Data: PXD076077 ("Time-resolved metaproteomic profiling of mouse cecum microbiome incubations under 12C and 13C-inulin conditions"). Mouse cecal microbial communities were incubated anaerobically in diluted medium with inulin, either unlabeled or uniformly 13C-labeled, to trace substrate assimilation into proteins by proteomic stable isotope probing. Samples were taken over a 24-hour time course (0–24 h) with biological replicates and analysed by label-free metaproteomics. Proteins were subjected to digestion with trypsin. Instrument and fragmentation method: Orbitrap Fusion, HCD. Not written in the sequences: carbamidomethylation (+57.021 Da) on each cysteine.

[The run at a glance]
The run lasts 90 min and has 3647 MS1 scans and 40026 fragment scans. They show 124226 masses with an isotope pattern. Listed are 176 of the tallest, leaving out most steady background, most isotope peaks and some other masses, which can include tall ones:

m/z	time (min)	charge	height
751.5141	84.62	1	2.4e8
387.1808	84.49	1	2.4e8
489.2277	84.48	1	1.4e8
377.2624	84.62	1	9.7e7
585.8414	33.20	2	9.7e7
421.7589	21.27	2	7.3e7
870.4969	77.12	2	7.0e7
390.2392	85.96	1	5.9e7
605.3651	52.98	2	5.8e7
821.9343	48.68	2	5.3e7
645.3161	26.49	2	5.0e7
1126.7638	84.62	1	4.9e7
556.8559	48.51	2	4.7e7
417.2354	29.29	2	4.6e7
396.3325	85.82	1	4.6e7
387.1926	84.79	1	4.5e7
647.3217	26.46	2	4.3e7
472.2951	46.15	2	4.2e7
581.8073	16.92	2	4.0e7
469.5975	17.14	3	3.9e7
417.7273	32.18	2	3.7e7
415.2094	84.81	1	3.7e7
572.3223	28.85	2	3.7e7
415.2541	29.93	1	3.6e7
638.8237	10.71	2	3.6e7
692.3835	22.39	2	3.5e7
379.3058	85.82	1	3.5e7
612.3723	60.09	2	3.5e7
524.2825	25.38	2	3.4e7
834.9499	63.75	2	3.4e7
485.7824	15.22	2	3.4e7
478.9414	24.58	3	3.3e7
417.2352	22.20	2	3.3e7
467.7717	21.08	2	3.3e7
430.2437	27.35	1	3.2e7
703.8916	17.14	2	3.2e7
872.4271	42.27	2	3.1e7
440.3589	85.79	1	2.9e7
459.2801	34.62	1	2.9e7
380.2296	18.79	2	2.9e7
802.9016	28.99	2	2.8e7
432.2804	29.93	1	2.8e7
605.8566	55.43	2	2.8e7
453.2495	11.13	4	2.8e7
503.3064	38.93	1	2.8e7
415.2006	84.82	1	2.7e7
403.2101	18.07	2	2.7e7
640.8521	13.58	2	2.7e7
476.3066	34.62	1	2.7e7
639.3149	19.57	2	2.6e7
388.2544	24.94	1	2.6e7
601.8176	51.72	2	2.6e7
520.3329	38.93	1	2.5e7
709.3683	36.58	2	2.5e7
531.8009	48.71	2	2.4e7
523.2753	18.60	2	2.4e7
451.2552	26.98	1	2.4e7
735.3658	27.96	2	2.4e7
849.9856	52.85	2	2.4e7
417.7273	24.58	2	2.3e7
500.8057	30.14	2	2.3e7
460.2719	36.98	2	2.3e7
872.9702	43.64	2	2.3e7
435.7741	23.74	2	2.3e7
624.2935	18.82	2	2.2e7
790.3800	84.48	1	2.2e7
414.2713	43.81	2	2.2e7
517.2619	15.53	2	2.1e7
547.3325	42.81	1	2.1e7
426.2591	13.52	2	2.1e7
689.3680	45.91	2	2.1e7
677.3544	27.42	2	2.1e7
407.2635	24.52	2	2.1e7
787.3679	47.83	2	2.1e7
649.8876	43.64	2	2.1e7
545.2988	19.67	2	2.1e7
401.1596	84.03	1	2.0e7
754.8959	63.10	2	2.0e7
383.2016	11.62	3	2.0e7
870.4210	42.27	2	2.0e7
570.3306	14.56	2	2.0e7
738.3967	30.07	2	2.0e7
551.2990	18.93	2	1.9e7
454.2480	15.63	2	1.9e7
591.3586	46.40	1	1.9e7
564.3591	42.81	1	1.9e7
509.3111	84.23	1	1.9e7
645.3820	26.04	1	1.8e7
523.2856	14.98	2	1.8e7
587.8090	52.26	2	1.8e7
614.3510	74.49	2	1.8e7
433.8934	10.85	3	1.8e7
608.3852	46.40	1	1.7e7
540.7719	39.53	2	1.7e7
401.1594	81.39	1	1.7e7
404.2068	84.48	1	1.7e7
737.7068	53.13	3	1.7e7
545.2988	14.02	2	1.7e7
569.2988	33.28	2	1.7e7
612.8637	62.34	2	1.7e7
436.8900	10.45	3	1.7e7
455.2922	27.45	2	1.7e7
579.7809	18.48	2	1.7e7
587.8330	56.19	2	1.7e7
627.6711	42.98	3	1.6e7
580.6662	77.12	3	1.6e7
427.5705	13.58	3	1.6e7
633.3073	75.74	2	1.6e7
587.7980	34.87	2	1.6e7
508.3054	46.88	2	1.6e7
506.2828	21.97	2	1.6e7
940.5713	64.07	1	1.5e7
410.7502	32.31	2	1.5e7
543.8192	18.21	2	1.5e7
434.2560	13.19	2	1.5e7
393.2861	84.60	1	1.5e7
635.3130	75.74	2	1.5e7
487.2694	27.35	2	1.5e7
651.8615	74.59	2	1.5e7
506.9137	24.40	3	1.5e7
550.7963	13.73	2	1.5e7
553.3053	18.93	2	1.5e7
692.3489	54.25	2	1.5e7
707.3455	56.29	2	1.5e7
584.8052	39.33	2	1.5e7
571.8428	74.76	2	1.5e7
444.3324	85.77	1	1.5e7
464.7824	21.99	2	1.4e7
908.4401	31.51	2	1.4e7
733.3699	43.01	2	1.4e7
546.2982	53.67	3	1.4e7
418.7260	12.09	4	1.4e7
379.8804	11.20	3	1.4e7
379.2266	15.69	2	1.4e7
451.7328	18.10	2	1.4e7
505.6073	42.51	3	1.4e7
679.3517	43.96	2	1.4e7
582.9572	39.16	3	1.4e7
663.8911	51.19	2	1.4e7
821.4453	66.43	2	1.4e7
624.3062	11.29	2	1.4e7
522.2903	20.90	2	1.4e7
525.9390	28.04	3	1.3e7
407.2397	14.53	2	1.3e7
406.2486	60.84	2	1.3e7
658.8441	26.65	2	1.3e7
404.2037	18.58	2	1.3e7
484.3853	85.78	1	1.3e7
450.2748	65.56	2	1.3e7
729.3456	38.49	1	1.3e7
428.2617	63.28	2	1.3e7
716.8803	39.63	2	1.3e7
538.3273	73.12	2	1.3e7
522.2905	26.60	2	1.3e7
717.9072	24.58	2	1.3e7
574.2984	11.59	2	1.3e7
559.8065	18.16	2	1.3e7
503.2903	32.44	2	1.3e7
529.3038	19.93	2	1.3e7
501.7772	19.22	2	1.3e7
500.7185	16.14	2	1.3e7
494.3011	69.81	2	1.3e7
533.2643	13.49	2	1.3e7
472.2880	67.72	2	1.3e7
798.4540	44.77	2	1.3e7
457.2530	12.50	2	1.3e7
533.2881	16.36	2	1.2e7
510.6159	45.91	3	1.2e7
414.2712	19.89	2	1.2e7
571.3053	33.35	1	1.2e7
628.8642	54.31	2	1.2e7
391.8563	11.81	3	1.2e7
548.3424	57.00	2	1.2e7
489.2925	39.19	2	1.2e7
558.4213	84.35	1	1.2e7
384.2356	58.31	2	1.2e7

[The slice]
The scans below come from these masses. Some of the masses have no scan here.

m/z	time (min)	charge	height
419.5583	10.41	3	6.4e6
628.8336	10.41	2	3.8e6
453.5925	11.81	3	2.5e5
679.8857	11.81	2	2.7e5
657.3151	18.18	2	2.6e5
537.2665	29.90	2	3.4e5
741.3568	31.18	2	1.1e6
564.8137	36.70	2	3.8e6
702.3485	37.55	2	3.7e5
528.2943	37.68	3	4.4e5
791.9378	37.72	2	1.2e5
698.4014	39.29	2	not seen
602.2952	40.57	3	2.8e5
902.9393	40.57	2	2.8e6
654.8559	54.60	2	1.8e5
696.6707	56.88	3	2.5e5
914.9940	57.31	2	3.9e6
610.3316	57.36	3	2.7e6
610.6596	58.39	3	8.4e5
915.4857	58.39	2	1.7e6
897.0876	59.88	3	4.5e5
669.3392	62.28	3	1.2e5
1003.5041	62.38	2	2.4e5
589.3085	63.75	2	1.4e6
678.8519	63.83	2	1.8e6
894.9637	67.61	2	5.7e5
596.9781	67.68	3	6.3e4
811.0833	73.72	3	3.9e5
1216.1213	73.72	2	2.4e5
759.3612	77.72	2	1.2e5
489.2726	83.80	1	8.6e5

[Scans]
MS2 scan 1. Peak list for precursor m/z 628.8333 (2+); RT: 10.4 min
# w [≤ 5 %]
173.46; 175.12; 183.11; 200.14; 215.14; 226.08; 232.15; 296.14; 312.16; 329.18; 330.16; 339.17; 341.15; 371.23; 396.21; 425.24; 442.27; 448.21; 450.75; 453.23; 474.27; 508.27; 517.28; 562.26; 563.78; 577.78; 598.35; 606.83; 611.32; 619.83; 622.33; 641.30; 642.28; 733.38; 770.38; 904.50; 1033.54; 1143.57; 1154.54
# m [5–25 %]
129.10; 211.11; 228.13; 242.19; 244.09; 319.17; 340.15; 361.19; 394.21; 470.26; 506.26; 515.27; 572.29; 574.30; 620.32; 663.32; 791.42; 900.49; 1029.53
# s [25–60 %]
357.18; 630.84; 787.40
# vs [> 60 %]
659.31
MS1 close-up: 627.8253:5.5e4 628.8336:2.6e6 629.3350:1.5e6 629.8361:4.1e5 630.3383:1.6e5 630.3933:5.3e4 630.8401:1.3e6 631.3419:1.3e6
Fragment assignments:
mz,ion
175.12,y1+
319.17,y3+
448.21,y4+
562.26,y5+
659.31,y6+
330.16,y6++
787.40,y7+
394.21,y7++
900.49,y8+
450.75,y8++
1029.53,y9+
515.27,y9++
1143.57,y10+
572.29,y10++
228.13,b2+
357.18,b3+
470.26,b4+
598.35,b5+
641.30,y6-H2O+
642.28,y6-NH3+
770.38,y7-NH3+
506.26,y9-H2O++
563.78,y10-NH3++
211.11,b2-NH3+
339.17,b3-H2O+
340.15,b3-NH3+
453.23,b4-NH3+
200.14,a2+
329.18,a3+
442.27,a4+
619.83,parent-H2O++
620.32,parent-NH3++
226.08,internal NE-H2O
242.19,internal LK
244.09,internal NE
341.15,internal PNE
371.23,internal ELK
Possible sequences:
* LNELKPNEGSR: 99%

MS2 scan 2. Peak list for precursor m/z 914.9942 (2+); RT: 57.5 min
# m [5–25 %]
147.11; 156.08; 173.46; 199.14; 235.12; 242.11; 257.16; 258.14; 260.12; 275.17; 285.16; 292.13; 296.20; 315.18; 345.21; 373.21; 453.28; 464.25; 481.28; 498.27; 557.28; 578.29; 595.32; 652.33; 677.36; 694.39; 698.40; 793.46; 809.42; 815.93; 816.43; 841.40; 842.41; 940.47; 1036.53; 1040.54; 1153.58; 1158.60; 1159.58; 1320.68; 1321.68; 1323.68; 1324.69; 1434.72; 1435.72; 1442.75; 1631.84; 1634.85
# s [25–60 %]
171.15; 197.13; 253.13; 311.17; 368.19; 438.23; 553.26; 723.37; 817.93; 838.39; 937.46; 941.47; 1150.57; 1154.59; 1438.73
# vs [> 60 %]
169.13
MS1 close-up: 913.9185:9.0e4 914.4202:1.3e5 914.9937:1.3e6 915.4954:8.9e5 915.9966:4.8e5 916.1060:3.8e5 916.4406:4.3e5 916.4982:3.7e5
Fragment assignments:
mz,ion
147.11,y1+
275.17,y2+
438.23,y3+
553.26,y4+
652.33,y5+
723.37,y6+
838.39,y7+
937.46,y8+
1036.53,y9+
1150.57,y10+
1320.68,y12+
1434.72,y13+
815.93,y15++
199.14,b2+
296.20,b3+
793.46,b8+
257.16,y2-H2O+
258.14,y2-NH3+
171.15,a2+
285.16,internal NGL
311.17,internal PVN
368.19,internal PVNG
481.28,internal PVNGL
595.32,internal PVNGLN
816.43,y15++ iso1
1321.68,y12+ iso1
1435.72,y13+ iso1
Possible sequences:
* VVPVNGLNVVDAVDYQK: 99%

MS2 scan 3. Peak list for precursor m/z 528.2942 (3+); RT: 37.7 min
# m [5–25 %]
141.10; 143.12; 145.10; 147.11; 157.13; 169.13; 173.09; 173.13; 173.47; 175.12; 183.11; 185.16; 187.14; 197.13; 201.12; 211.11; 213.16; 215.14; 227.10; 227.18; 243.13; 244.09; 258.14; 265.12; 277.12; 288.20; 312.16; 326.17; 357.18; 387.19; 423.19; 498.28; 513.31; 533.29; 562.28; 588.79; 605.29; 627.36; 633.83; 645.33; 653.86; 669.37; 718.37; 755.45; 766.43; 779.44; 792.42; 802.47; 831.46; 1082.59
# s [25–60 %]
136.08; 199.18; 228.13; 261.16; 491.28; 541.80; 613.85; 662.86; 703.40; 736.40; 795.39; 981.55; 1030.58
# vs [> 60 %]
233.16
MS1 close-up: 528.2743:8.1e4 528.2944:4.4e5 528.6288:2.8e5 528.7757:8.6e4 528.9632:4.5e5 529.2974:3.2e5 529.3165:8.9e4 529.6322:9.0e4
Fragment assignments:
mz,ion
147.11,y1+
187.14,y3++
1030.58,y9+
613.85,y11++
228.13,b2+
357.18,b3+
669.37,y12-H2O++
211.11,b2-NH3+
Possible sequences:
* QVEPVVTDDLNLLK: 90%

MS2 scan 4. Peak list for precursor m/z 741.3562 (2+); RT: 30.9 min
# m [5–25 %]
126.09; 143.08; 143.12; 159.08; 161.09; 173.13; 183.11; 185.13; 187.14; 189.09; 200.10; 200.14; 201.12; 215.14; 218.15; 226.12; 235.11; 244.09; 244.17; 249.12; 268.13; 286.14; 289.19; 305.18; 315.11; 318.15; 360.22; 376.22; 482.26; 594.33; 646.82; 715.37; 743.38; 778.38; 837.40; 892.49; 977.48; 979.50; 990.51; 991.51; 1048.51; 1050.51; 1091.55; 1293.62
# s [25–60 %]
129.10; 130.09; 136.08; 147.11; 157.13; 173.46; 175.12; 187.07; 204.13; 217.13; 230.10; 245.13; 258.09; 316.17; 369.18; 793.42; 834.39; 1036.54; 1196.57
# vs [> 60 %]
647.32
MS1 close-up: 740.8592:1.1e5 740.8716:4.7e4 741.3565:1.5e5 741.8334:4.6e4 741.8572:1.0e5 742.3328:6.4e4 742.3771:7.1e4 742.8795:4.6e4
Fragment assignments:
mz,ion
147.11,y1+
204.13,y2+
305.18,y3+
376.22,y4+
594.33,y6+
793.42,y8+
892.49,y9+
1036.54,y11+
1196.57,y12+
1293.62,y13+
647.32,y13++
189.09,b2+
286.14,b3+
129.10,y1-H2O+
130.09,y1-NH3+
268.13,b3-H2O+
161.09,a2+
315.11,internal PCG
Possible sequences:
* STPCGSVAQFAATGK: 99%

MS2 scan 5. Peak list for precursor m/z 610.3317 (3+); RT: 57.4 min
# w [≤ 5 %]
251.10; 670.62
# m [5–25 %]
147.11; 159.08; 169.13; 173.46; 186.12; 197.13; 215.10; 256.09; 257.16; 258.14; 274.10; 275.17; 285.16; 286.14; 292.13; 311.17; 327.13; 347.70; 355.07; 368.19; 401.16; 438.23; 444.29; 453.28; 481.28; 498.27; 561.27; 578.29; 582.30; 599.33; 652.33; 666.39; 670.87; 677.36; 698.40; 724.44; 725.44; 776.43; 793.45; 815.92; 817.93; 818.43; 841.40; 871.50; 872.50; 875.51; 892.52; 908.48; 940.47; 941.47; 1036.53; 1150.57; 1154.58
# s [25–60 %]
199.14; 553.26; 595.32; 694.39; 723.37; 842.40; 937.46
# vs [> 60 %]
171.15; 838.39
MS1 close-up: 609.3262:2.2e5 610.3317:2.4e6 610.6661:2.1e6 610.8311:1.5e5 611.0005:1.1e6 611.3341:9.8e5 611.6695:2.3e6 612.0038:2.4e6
Same neutral mass as scan 2, at another charge and at about the same time. The peaks in common include scan 2's y4+, y5+, y6+, y7+, y8+, y9+, y10+ and y15++.
Fragment assignments:
mz,ion
147.11,y1+
275.17,y2+
438.23,y3+
553.26,y4+
652.33,y5+
723.37,y6+
838.39,y7+
937.46,y8+
1036.53,y9+
1150.57,y10+
815.92,y15++
199.14,b2+
793.45,b8+
892.52,b9+
257.16,y2-H2O+
258.14,y2-NH3+
776.43,b8-NH3+
171.15,a2+
169.13,internal VP-CO
197.13,internal VP
215.10,internal VD
285.16,internal NGL
286.14,internal VDA
292.13,internal YQ
311.17,internal PVN
368.19,internal PVNG
401.16,internal DAVD
481.28,internal PVNGL
595.32,internal PVNGLN
Possible sequences:
* VVPVNGLNVVDAVDYQK: 99%

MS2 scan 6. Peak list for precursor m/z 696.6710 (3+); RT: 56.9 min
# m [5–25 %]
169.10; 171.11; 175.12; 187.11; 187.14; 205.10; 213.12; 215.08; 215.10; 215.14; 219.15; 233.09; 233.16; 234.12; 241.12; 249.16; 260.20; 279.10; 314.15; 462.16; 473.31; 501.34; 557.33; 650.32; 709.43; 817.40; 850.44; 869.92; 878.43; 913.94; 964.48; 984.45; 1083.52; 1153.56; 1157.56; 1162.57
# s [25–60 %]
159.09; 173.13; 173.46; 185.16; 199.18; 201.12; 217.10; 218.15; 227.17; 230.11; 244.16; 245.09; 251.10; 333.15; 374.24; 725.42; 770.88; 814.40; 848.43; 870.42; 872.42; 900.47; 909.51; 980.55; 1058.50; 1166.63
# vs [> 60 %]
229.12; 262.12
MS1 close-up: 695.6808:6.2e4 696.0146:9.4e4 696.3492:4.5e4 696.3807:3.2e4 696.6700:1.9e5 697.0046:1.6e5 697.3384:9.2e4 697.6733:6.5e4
Fragment assignments:
mz,ion
218.15,y2+
374.24,y4+
473.31,y5+
709.43,y7+
909.51,y9+
980.55,y10+
1166.63,y11+
770.88,y15++
814.40,y16++
878.43,y17++
913.94,y18++
262.12,b2+
333.15,b3+
201.12,y2-NH3+
869.92,y17-NH3++
245.09,b2-NH3+
234.12,a2+
159.09,W immonium
870.42,y17-NH3++ iso1
Possible sequences:
* FNAQSGDMAWAAEHVVGVAK: 99%

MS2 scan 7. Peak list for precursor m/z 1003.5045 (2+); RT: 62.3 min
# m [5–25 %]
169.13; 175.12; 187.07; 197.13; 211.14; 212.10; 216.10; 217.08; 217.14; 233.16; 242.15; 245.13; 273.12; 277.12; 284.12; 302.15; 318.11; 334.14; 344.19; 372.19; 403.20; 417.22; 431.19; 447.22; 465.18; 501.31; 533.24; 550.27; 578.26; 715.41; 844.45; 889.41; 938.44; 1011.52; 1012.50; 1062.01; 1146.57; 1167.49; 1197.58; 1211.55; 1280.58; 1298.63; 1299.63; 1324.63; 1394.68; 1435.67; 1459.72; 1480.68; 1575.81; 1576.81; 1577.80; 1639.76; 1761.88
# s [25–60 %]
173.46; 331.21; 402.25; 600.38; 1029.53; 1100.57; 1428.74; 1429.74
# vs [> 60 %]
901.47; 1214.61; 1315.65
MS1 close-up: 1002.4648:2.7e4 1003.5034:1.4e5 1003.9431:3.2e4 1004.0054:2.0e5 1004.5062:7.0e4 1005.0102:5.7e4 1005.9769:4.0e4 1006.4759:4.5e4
Fragment assignments:
mz,ion
175.12,y1+
331.21,y3+
402.25,y4+
501.31,y5+
600.38,y6+
715.41,y7+
844.45,y8+
901.47,y9+
1029.53,y10+
1100.57,y11+
1214.61,y12+
1315.65,y13+
1428.74,y14+
1575.81,y15+
1761.88,y17+
245.13,b2+
302.15,b3+
431.19,b4+
578.26,b5+
1011.52,y10-H2O+
1012.50,y10-NH3+
1197.58,y12-NH3+
1298.63,y13-NH3+
938.44,y18-NH3++
889.41,b8-NH3+
217.14,a2+
403.20,a4+
550.27,a5+
187.07,internal GE
216.10,internal TN
277.12,internal EF
318.11,internal MGE
334.14,internal GEF
447.22,internal GEFL
465.18,internal MGEF
1299.63,y13-NH3+ iso1
1429.74,y14+ iso1
1576.81,y15+ iso1
Possible sequences:
* LMGEFLTNAQGEDVVAGVR: 99%

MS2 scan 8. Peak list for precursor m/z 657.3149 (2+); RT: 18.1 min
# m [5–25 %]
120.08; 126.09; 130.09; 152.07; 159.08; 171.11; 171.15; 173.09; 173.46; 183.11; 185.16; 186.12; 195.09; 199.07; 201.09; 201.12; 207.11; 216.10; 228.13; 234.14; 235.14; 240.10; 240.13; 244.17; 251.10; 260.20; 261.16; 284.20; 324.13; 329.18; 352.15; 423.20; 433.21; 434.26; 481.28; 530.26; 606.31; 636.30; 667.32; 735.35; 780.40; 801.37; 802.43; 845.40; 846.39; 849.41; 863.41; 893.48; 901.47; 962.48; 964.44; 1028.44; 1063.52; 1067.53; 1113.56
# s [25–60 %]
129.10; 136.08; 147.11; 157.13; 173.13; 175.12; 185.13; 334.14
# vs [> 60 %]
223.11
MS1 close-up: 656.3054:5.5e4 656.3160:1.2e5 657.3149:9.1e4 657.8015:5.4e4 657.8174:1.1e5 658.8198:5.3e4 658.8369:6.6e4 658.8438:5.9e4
Fragment assignments:
mz,ion
147.11,y1+
234.14,y2+
434.26,y4+
606.31,y6+
735.35,y7+
863.41,y8+
962.48,y9+
1063.52,y10+
251.10,b2+
352.15,b3+
129.10,y1-H2O+
130.09,y1-NH3+
845.40,y8-H2O+
846.39,y8-NH3+
423.20,y8-H2O++
334.14,b3-H2O+
433.21,b4-H2O+
223.11,a2+
173.13,internal TV-CO
183.11,internal TV-H2O
201.12,internal TV
228.13,internal VQ
329.18,internal TVQ
136.08,Y immonium
Possible sequences:
* SYTVQEGDSLSK: 99%

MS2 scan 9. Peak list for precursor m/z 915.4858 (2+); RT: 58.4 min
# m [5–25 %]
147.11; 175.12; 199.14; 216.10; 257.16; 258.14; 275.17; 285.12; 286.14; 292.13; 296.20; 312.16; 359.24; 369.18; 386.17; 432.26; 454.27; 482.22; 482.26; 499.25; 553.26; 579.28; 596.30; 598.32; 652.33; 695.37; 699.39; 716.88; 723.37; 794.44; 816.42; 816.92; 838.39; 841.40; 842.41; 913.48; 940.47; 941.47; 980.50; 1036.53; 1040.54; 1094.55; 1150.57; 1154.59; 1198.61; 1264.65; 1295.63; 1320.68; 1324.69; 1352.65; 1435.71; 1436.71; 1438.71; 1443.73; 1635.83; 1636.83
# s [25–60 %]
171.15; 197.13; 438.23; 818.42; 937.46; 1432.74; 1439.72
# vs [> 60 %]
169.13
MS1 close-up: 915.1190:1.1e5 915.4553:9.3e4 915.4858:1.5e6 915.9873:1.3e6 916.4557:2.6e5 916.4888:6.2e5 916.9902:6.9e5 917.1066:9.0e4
Against scan 2, the neutral mass is about 0.98 Da heavier. The peaks in common include scan 2's y4+, y5+, y6+, y7+, y8+, y9+, y10+ and y12+. Shifted by that mass, divided by the ion's charge: that scan's b8+ to 794.44, y13+ to 1435.71, y15++ to 816.42.
Fragment assignments:
mz,ion
147.11,y1+
275.17,y2+
438.23,y3+
553.26,y4+
652.33,y5+
723.37,y6+
838.39,y7+
937.46,y8+
1036.53,y9+
1150.57,y10+
1320.68,y12+
1435.71,y13+
816.42,y15++
199.14,b2+
296.20,b3+
794.44,b8+
257.16,y2-H2O+
258.14,y2-NH3+
171.15,a2+
286.14,internal N(deam)GL
312.16,internal PVN(deam)
369.18,internal PVN(deam)G
482.26,internal PVN(deam)GL
596.30,internal PVN(deam)GLN
816.92,y15++ iso1
1436.71,y13+ iso1
Possible sequences:
* VVPVN(deam)GLNVVDAVDYQK: 99%

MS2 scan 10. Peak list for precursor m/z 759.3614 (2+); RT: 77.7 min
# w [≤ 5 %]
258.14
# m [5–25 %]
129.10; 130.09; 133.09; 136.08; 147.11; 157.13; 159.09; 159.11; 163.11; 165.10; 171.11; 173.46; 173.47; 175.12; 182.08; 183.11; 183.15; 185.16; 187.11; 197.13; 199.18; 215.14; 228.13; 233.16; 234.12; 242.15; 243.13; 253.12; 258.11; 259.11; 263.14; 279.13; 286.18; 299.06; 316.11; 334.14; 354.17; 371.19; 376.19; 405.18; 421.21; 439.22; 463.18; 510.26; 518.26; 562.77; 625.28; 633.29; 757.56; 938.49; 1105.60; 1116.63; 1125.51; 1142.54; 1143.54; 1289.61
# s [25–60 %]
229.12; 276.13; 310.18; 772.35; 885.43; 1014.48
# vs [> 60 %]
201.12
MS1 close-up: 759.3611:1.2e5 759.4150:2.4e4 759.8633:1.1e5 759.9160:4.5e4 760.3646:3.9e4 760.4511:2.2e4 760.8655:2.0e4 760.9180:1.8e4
Fragment assignments:
mz,ion
147.11,y1+
310.18,y2+
439.22,y3+
510.26,y4+
625.28,y5+
772.35,y6+
885.43,y7+
1014.48,y8+
1142.54,y9+
1289.61,y10+
229.12,b2+
376.19,b3+
633.29,b5+
129.10,y1-H2O+
130.09,y1-NH3+
421.21,y3-H2O+
1125.51,y9-NH3+
562.77,y9-H2O++
201.12,a2+
215.14,internal EI-CO
243.13,internal EI
258.11,internal QE
276.13,internal FQ
316.11,internal DAE
334.14,internal FDA
371.19,internal QEI
405.18,internal FQE
463.18,internal FDAE
518.26,internal IFQE
136.08,Y immonium
1143.54,y9+ iso1
Possible sequences:
* DIFQEIFDAEYK: 99%

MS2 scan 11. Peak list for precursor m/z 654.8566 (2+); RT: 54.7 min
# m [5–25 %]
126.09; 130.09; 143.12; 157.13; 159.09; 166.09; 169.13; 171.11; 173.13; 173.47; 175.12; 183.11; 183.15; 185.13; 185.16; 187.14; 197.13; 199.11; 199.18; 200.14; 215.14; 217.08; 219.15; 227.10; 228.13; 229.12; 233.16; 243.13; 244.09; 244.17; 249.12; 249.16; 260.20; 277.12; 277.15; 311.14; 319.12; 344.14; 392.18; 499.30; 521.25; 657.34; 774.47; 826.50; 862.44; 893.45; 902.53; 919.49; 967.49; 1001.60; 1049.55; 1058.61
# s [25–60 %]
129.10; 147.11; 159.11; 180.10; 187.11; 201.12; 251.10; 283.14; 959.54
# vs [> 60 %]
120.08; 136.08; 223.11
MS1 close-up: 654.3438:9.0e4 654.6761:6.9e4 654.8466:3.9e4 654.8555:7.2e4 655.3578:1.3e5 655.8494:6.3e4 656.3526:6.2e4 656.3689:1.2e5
Fragment assignments:
mz,ion
147.11,y1+
260.20,y2+
959.54,y8+
1058.61,y9+
251.10,b2+
129.10,y1-H2O+
130.09,y1-NH3+
223.11,a2+
136.08,Y immonium
Possible sequences:
* SYVSEQLELLK: 90%

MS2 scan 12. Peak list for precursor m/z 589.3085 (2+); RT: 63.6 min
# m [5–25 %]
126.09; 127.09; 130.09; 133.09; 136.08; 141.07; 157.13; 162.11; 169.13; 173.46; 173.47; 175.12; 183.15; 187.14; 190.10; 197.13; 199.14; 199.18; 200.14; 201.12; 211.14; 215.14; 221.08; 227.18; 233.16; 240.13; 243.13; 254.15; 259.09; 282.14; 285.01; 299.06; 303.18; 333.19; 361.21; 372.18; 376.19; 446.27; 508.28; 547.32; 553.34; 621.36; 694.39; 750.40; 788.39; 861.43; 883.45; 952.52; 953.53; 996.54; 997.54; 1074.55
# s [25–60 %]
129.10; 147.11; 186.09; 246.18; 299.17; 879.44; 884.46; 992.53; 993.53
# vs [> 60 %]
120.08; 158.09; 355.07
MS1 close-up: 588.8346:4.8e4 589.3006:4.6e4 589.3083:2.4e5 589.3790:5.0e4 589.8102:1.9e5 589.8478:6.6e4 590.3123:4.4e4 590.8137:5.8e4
Fragment assignments:
mz,ion
147.11,y1+
246.18,y2+
361.21,y3+
508.28,y4+
621.36,y5+
750.40,y6+
879.44,y7+
992.53,y8+
186.09,b2+
299.17,b3+
129.10,y1-H2O+
130.09,y1-NH3+
861.43,y7-H2O+
282.14,b3-NH3+
158.09,a2+
215.14,internal IE-CO
243.13,internal IE
259.09,internal EE
372.18,internal IEE
376.19,internal IFD
120.08,F immonium
993.53,y8+ iso1
Possible sequences:
* NAIEEIFDVK: 99%

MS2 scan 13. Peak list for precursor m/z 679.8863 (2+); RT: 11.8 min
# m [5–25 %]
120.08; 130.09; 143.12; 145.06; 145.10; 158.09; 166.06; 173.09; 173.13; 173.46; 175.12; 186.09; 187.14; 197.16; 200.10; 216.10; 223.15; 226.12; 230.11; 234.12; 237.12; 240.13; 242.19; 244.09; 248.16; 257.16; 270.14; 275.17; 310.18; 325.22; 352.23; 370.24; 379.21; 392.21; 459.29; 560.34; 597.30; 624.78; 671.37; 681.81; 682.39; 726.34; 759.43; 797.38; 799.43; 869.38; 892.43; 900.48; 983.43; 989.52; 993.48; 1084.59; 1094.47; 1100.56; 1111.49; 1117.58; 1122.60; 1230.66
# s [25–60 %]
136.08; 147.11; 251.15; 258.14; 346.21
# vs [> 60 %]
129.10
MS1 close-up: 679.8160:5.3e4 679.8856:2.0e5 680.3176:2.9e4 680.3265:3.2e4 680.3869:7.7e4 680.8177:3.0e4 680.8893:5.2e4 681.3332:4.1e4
Fragment assignments:
mz,ion
147.11,y1+
275.17,y2+
346.21,y3+
459.29,y4+
560.34,y5+
759.43,y7+
989.52,y9+
1117.58,y10+
1230.66,y11+
242.19,b2+
370.24,b3+
671.37,b6+
799.43,b7+
900.48,b8+
1084.59,b10+
129.10,y1-H2O+
130.09,y1-NH3+
257.16,y2-H2O+
258.14,y2-NH3+
1100.56,y10-NH3+
352.23,b3-H2O+
Possible sequences:
* KLQTEAQTIAQK: 99%

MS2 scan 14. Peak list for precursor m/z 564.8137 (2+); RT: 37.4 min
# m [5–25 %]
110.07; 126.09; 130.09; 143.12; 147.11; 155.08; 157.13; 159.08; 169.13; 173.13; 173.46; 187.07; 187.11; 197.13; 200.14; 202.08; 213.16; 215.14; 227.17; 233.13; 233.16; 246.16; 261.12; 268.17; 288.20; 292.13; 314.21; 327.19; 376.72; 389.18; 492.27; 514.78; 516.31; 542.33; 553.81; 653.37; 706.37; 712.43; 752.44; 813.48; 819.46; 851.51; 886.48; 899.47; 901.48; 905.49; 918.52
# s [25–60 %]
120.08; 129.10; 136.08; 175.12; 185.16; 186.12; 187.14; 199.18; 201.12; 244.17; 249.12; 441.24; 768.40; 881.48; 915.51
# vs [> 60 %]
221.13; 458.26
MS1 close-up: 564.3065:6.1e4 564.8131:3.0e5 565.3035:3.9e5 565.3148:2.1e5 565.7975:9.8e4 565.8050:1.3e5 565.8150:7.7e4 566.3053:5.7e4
Fragment assignments:
mz,ion
175.12,y1+
246.16,y2+
915.51,y9+
458.26,y9++
851.51,y9-CH4SO+
186.12,a2+
Possible sequences:
* NVPGLLM(ox)AAAR: 90%

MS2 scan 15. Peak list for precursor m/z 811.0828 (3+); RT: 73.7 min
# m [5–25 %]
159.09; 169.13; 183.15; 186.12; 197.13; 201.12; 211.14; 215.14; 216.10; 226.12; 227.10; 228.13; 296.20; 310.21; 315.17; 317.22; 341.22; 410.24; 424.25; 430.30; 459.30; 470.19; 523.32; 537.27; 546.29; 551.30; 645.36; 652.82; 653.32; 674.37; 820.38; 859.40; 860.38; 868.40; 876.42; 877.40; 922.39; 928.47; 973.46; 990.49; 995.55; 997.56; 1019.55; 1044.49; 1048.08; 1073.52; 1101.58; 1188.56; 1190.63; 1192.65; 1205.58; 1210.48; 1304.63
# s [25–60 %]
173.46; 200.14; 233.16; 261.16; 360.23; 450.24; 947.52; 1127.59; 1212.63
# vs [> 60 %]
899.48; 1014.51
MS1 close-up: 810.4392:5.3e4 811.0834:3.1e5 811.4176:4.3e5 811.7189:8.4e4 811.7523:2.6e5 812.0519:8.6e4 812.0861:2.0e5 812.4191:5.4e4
Fragment assignments:
mz,ion
317.22,y3+
430.30,y4+
674.37,y6+
899.48,y8+
450.24,y8++
1014.51,y9+
1127.59,y10+
261.16,b2+
820.38,b7+
877.40,b8+
990.49,b9+
1205.58,b11+
859.40,b8-H2O+
860.38,b8-NH3+
973.46,b9-NH3+
1073.52,b10-H2O+
233.16,a2+
197.13,internal IT-H2O
215.14,internal IT
216.10,internal NT
226.12,internal PQ
315.17,internal TNV
470.19,internal DPQE
Possible sequences:
* FITDQNTGLTNVLDPQEDLGIK: 99%

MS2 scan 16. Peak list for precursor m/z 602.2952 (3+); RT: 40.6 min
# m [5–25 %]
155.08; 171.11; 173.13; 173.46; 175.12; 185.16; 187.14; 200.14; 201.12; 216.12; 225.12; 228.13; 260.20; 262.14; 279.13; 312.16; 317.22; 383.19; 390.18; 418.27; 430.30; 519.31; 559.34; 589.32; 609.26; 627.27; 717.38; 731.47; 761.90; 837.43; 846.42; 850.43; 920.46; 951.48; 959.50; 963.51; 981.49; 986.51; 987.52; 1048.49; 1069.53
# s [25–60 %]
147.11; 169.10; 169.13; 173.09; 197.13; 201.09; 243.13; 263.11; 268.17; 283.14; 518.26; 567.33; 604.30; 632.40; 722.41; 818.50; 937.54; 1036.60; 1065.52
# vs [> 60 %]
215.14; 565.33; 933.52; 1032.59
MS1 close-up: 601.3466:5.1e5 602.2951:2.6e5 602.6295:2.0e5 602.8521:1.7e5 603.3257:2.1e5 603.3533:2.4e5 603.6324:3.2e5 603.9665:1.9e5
Fragment assignments:
mz,ion
147.11,y1+
260.20,y2+
317.22,y3+
430.30,y4+
559.34,y5+
722.41,y6+
837.43,y7+
951.48,y8+
1065.52,y9+
201.09,b2+
627.27,b7+
1048.49,y9-NH3+
609.26,b7-H2O+
173.09,a2+
283.14,internal PGQ
Possible sequences:
* AESGPGQINNDYELGIK: 99%

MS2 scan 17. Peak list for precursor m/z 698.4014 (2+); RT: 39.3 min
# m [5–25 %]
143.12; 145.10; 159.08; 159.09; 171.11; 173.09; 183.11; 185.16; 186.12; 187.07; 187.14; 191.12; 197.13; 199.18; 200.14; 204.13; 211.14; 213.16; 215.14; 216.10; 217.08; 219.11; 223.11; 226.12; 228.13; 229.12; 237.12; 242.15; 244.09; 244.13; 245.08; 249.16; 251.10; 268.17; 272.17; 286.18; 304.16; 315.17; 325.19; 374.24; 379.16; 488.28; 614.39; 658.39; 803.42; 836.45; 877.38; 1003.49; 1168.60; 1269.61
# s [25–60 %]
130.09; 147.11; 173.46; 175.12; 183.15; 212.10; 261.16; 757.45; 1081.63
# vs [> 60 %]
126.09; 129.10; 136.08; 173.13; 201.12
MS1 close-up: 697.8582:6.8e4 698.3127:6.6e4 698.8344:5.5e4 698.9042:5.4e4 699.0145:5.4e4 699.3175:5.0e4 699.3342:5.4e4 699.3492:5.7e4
Fragment assignments:
mz,ion
147.11,y1+
261.16,y2+
374.24,y3+
488.28,y4+
658.39,y6+
757.45,y7+
1081.63,y10+
201.12,b2+
315.17,b3+
129.10,y1-H2O+
130.09,y1-NH3+
244.13,y2-NH3+
183.11,b2-H2O+
173.13,a2+
325.19,internal PNI
Possible sequences:
* TVNPNIVAVNLNK: 99%

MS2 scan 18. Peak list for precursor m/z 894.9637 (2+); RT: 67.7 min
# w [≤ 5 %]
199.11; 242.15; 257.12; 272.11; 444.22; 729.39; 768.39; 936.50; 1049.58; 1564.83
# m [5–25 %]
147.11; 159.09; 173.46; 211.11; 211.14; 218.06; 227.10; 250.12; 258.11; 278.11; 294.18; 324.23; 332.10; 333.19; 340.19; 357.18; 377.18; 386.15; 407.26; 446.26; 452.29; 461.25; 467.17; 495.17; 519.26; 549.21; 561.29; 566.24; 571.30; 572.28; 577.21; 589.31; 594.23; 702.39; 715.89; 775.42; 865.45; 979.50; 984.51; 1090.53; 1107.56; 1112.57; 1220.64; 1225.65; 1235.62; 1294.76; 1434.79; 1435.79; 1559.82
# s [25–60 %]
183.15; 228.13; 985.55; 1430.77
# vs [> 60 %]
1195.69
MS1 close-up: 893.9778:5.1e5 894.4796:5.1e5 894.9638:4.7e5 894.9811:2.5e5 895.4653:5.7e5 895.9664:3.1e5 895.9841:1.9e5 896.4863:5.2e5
Fragment assignments:
mz,ion
147.11,y1+
333.19,y2+
461.25,y3+
589.31,y4+
702.39,y5+
865.45,y6+
979.50,y7+
1107.56,y8+
1220.64,y9+
1430.77,y11+
715.89,y11++
1559.82,y12+
444.22,y3-NH3+
571.30,y4-H2O+
572.28,y4-NH3+
1090.53,y8-NH3+
324.23,internal PII
340.19,internal EPI
452.29,internal PIIQ
519.26,internal IQNY
729.39,internal PIIQNY
159.09,W immonium
Possible sequences:
* TQEPIIQNYIQQWK: 99%

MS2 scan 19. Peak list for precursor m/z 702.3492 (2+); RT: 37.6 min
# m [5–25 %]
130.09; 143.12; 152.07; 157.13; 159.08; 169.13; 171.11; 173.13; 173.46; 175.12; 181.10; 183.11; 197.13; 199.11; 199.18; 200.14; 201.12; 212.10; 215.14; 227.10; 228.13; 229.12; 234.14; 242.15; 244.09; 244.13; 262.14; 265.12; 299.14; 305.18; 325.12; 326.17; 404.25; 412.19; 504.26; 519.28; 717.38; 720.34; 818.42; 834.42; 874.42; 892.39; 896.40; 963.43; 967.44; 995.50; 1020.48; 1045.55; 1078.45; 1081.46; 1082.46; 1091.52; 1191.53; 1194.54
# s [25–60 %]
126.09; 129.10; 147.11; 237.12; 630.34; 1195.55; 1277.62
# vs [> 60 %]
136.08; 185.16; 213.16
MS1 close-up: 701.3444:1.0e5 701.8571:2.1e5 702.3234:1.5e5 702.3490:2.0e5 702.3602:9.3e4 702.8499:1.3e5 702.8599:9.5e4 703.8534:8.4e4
Fragment assignments:
mz,ion
147.11,y1+
262.14,y2+
504.26,y4+
720.34,y6+
892.39,y8+
963.43,y9+
1078.45,y10+
1191.53,y11+
213.16,b2+
129.10,y1-H2O+
130.09,y1-NH3+
244.13,y2-H2O+
995.50,b10-H2O+
185.16,a2+
244.09,internal DAG
Possible sequences:
* IVIDAGDTDLEDK: 99%

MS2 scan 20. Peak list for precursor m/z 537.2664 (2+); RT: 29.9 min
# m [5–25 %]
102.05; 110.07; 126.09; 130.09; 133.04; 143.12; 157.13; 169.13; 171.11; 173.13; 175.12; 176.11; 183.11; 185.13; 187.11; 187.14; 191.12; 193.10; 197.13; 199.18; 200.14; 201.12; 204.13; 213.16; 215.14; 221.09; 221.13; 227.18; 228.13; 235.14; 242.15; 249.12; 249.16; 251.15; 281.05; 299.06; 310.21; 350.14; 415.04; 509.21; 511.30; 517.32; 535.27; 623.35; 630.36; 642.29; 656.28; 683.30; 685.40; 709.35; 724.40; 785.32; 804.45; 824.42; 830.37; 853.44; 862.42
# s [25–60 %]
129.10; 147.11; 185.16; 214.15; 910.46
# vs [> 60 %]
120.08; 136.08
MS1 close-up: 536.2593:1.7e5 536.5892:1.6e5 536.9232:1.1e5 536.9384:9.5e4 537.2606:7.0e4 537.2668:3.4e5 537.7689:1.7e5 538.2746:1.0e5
Fragment assignments:
mz,ion
175.12,y1+
623.35,y5+
724.40,y6+
853.44,y7+
910.46,y8+
221.09,b2+
350.14,b3+
193.10,a2+
102.05,E immonium
120.08,F immonium
136.08,Y immonium
Possible sequences:
* YGETSTLFR: 98%

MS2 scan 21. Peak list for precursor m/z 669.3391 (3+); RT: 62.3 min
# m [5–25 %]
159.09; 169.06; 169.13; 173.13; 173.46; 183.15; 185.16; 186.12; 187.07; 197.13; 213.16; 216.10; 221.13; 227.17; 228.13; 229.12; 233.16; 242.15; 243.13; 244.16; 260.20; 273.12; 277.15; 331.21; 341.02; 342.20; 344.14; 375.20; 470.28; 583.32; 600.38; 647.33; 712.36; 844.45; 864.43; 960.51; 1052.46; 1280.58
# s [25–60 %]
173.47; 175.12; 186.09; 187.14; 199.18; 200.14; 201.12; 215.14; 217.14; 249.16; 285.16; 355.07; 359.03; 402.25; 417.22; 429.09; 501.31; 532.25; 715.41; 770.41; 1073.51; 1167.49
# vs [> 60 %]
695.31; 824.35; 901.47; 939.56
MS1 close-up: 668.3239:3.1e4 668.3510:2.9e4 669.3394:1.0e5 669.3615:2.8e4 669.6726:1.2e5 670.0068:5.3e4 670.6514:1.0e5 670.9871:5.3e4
Same neutral mass as scan 7, in a different charge state and at about the same time. Shared peaks include scan 7's y1+, y3+, y4+, y5+, y6+, y7+, y8+ and y9+.
Fragment assignments:
mz,ion
175.12,y1+
331.21,y3+
402.25,y4+
501.31,y5+
600.38,y6+
715.41,y7+
844.45,y8+
901.47,y9+
217.14,a2+
Possible sequences:
* LMGEFLTNAQGEDVVAGVR: 90%

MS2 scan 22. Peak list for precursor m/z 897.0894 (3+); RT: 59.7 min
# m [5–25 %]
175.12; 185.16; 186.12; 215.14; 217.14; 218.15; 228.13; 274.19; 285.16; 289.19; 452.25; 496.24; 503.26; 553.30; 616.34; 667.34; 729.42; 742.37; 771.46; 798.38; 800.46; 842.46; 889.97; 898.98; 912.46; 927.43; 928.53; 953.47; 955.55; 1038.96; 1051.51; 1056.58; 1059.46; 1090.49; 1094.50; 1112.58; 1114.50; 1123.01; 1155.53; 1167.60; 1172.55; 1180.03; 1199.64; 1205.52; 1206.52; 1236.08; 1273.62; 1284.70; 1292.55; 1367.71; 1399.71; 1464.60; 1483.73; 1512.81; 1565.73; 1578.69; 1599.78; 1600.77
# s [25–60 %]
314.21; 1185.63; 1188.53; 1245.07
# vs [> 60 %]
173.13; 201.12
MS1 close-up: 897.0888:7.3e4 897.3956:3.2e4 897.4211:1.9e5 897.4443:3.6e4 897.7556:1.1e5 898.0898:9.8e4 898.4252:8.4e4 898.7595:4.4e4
Fragment assignments: nothing assigned
Possible sequences: no confident match

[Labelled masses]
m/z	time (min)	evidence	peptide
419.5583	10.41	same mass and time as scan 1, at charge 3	LNELKPNEGSR
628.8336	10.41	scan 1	LNELKPNEGSR
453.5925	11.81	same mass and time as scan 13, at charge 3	KLQTEAQTIAQK
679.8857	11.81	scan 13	KLQTEAQTIAQK
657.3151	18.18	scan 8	SYTVQEGDSLSK
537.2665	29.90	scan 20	YGETSTLFR
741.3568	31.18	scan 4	STPCGSVAQFAATGK
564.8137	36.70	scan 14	NVPGLLM(ox)AAAR
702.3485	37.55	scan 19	IVIDAGDTDLEDK
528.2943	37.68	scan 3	QVEPVVTDDLNLLK
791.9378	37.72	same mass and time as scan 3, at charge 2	QVEPVVTDDLNLLK
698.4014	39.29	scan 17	TVNPNIVAVNLNK
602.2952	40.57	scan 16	AESGPGQINNDYELGIK
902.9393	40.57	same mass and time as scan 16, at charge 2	AESGPGQINNDYELGIK
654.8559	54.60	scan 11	SYVSEQLELLK
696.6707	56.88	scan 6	FNAQSGDMAWAAEHVVGVAK
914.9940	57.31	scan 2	VVPVNGLNVVDAVDYQK
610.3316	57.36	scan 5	VVPVNGLNVVDAVDYQK
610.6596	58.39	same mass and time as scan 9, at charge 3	VVPVN(deam)GLNVVDAVDYQK
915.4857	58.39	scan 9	VVPVN(deam)GLNVVDAVDYQK
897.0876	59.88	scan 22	no label
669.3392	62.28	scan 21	LMGEFLTNAQGEDVVAGVR
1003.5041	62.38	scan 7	LMGEFLTNAQGEDVVAGVR
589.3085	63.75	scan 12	NAIEEIFDVK
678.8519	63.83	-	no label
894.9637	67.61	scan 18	TQEPIIQNYIQQWK
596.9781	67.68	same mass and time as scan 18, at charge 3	TQEPIIQNYIQQWK
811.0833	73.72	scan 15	FITDQNTGLTNVLDPQEDLGIK
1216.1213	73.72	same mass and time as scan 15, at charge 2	FITDQNTGLTNVLDPQEDLGIK
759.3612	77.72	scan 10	DIFQEIFDAEYK
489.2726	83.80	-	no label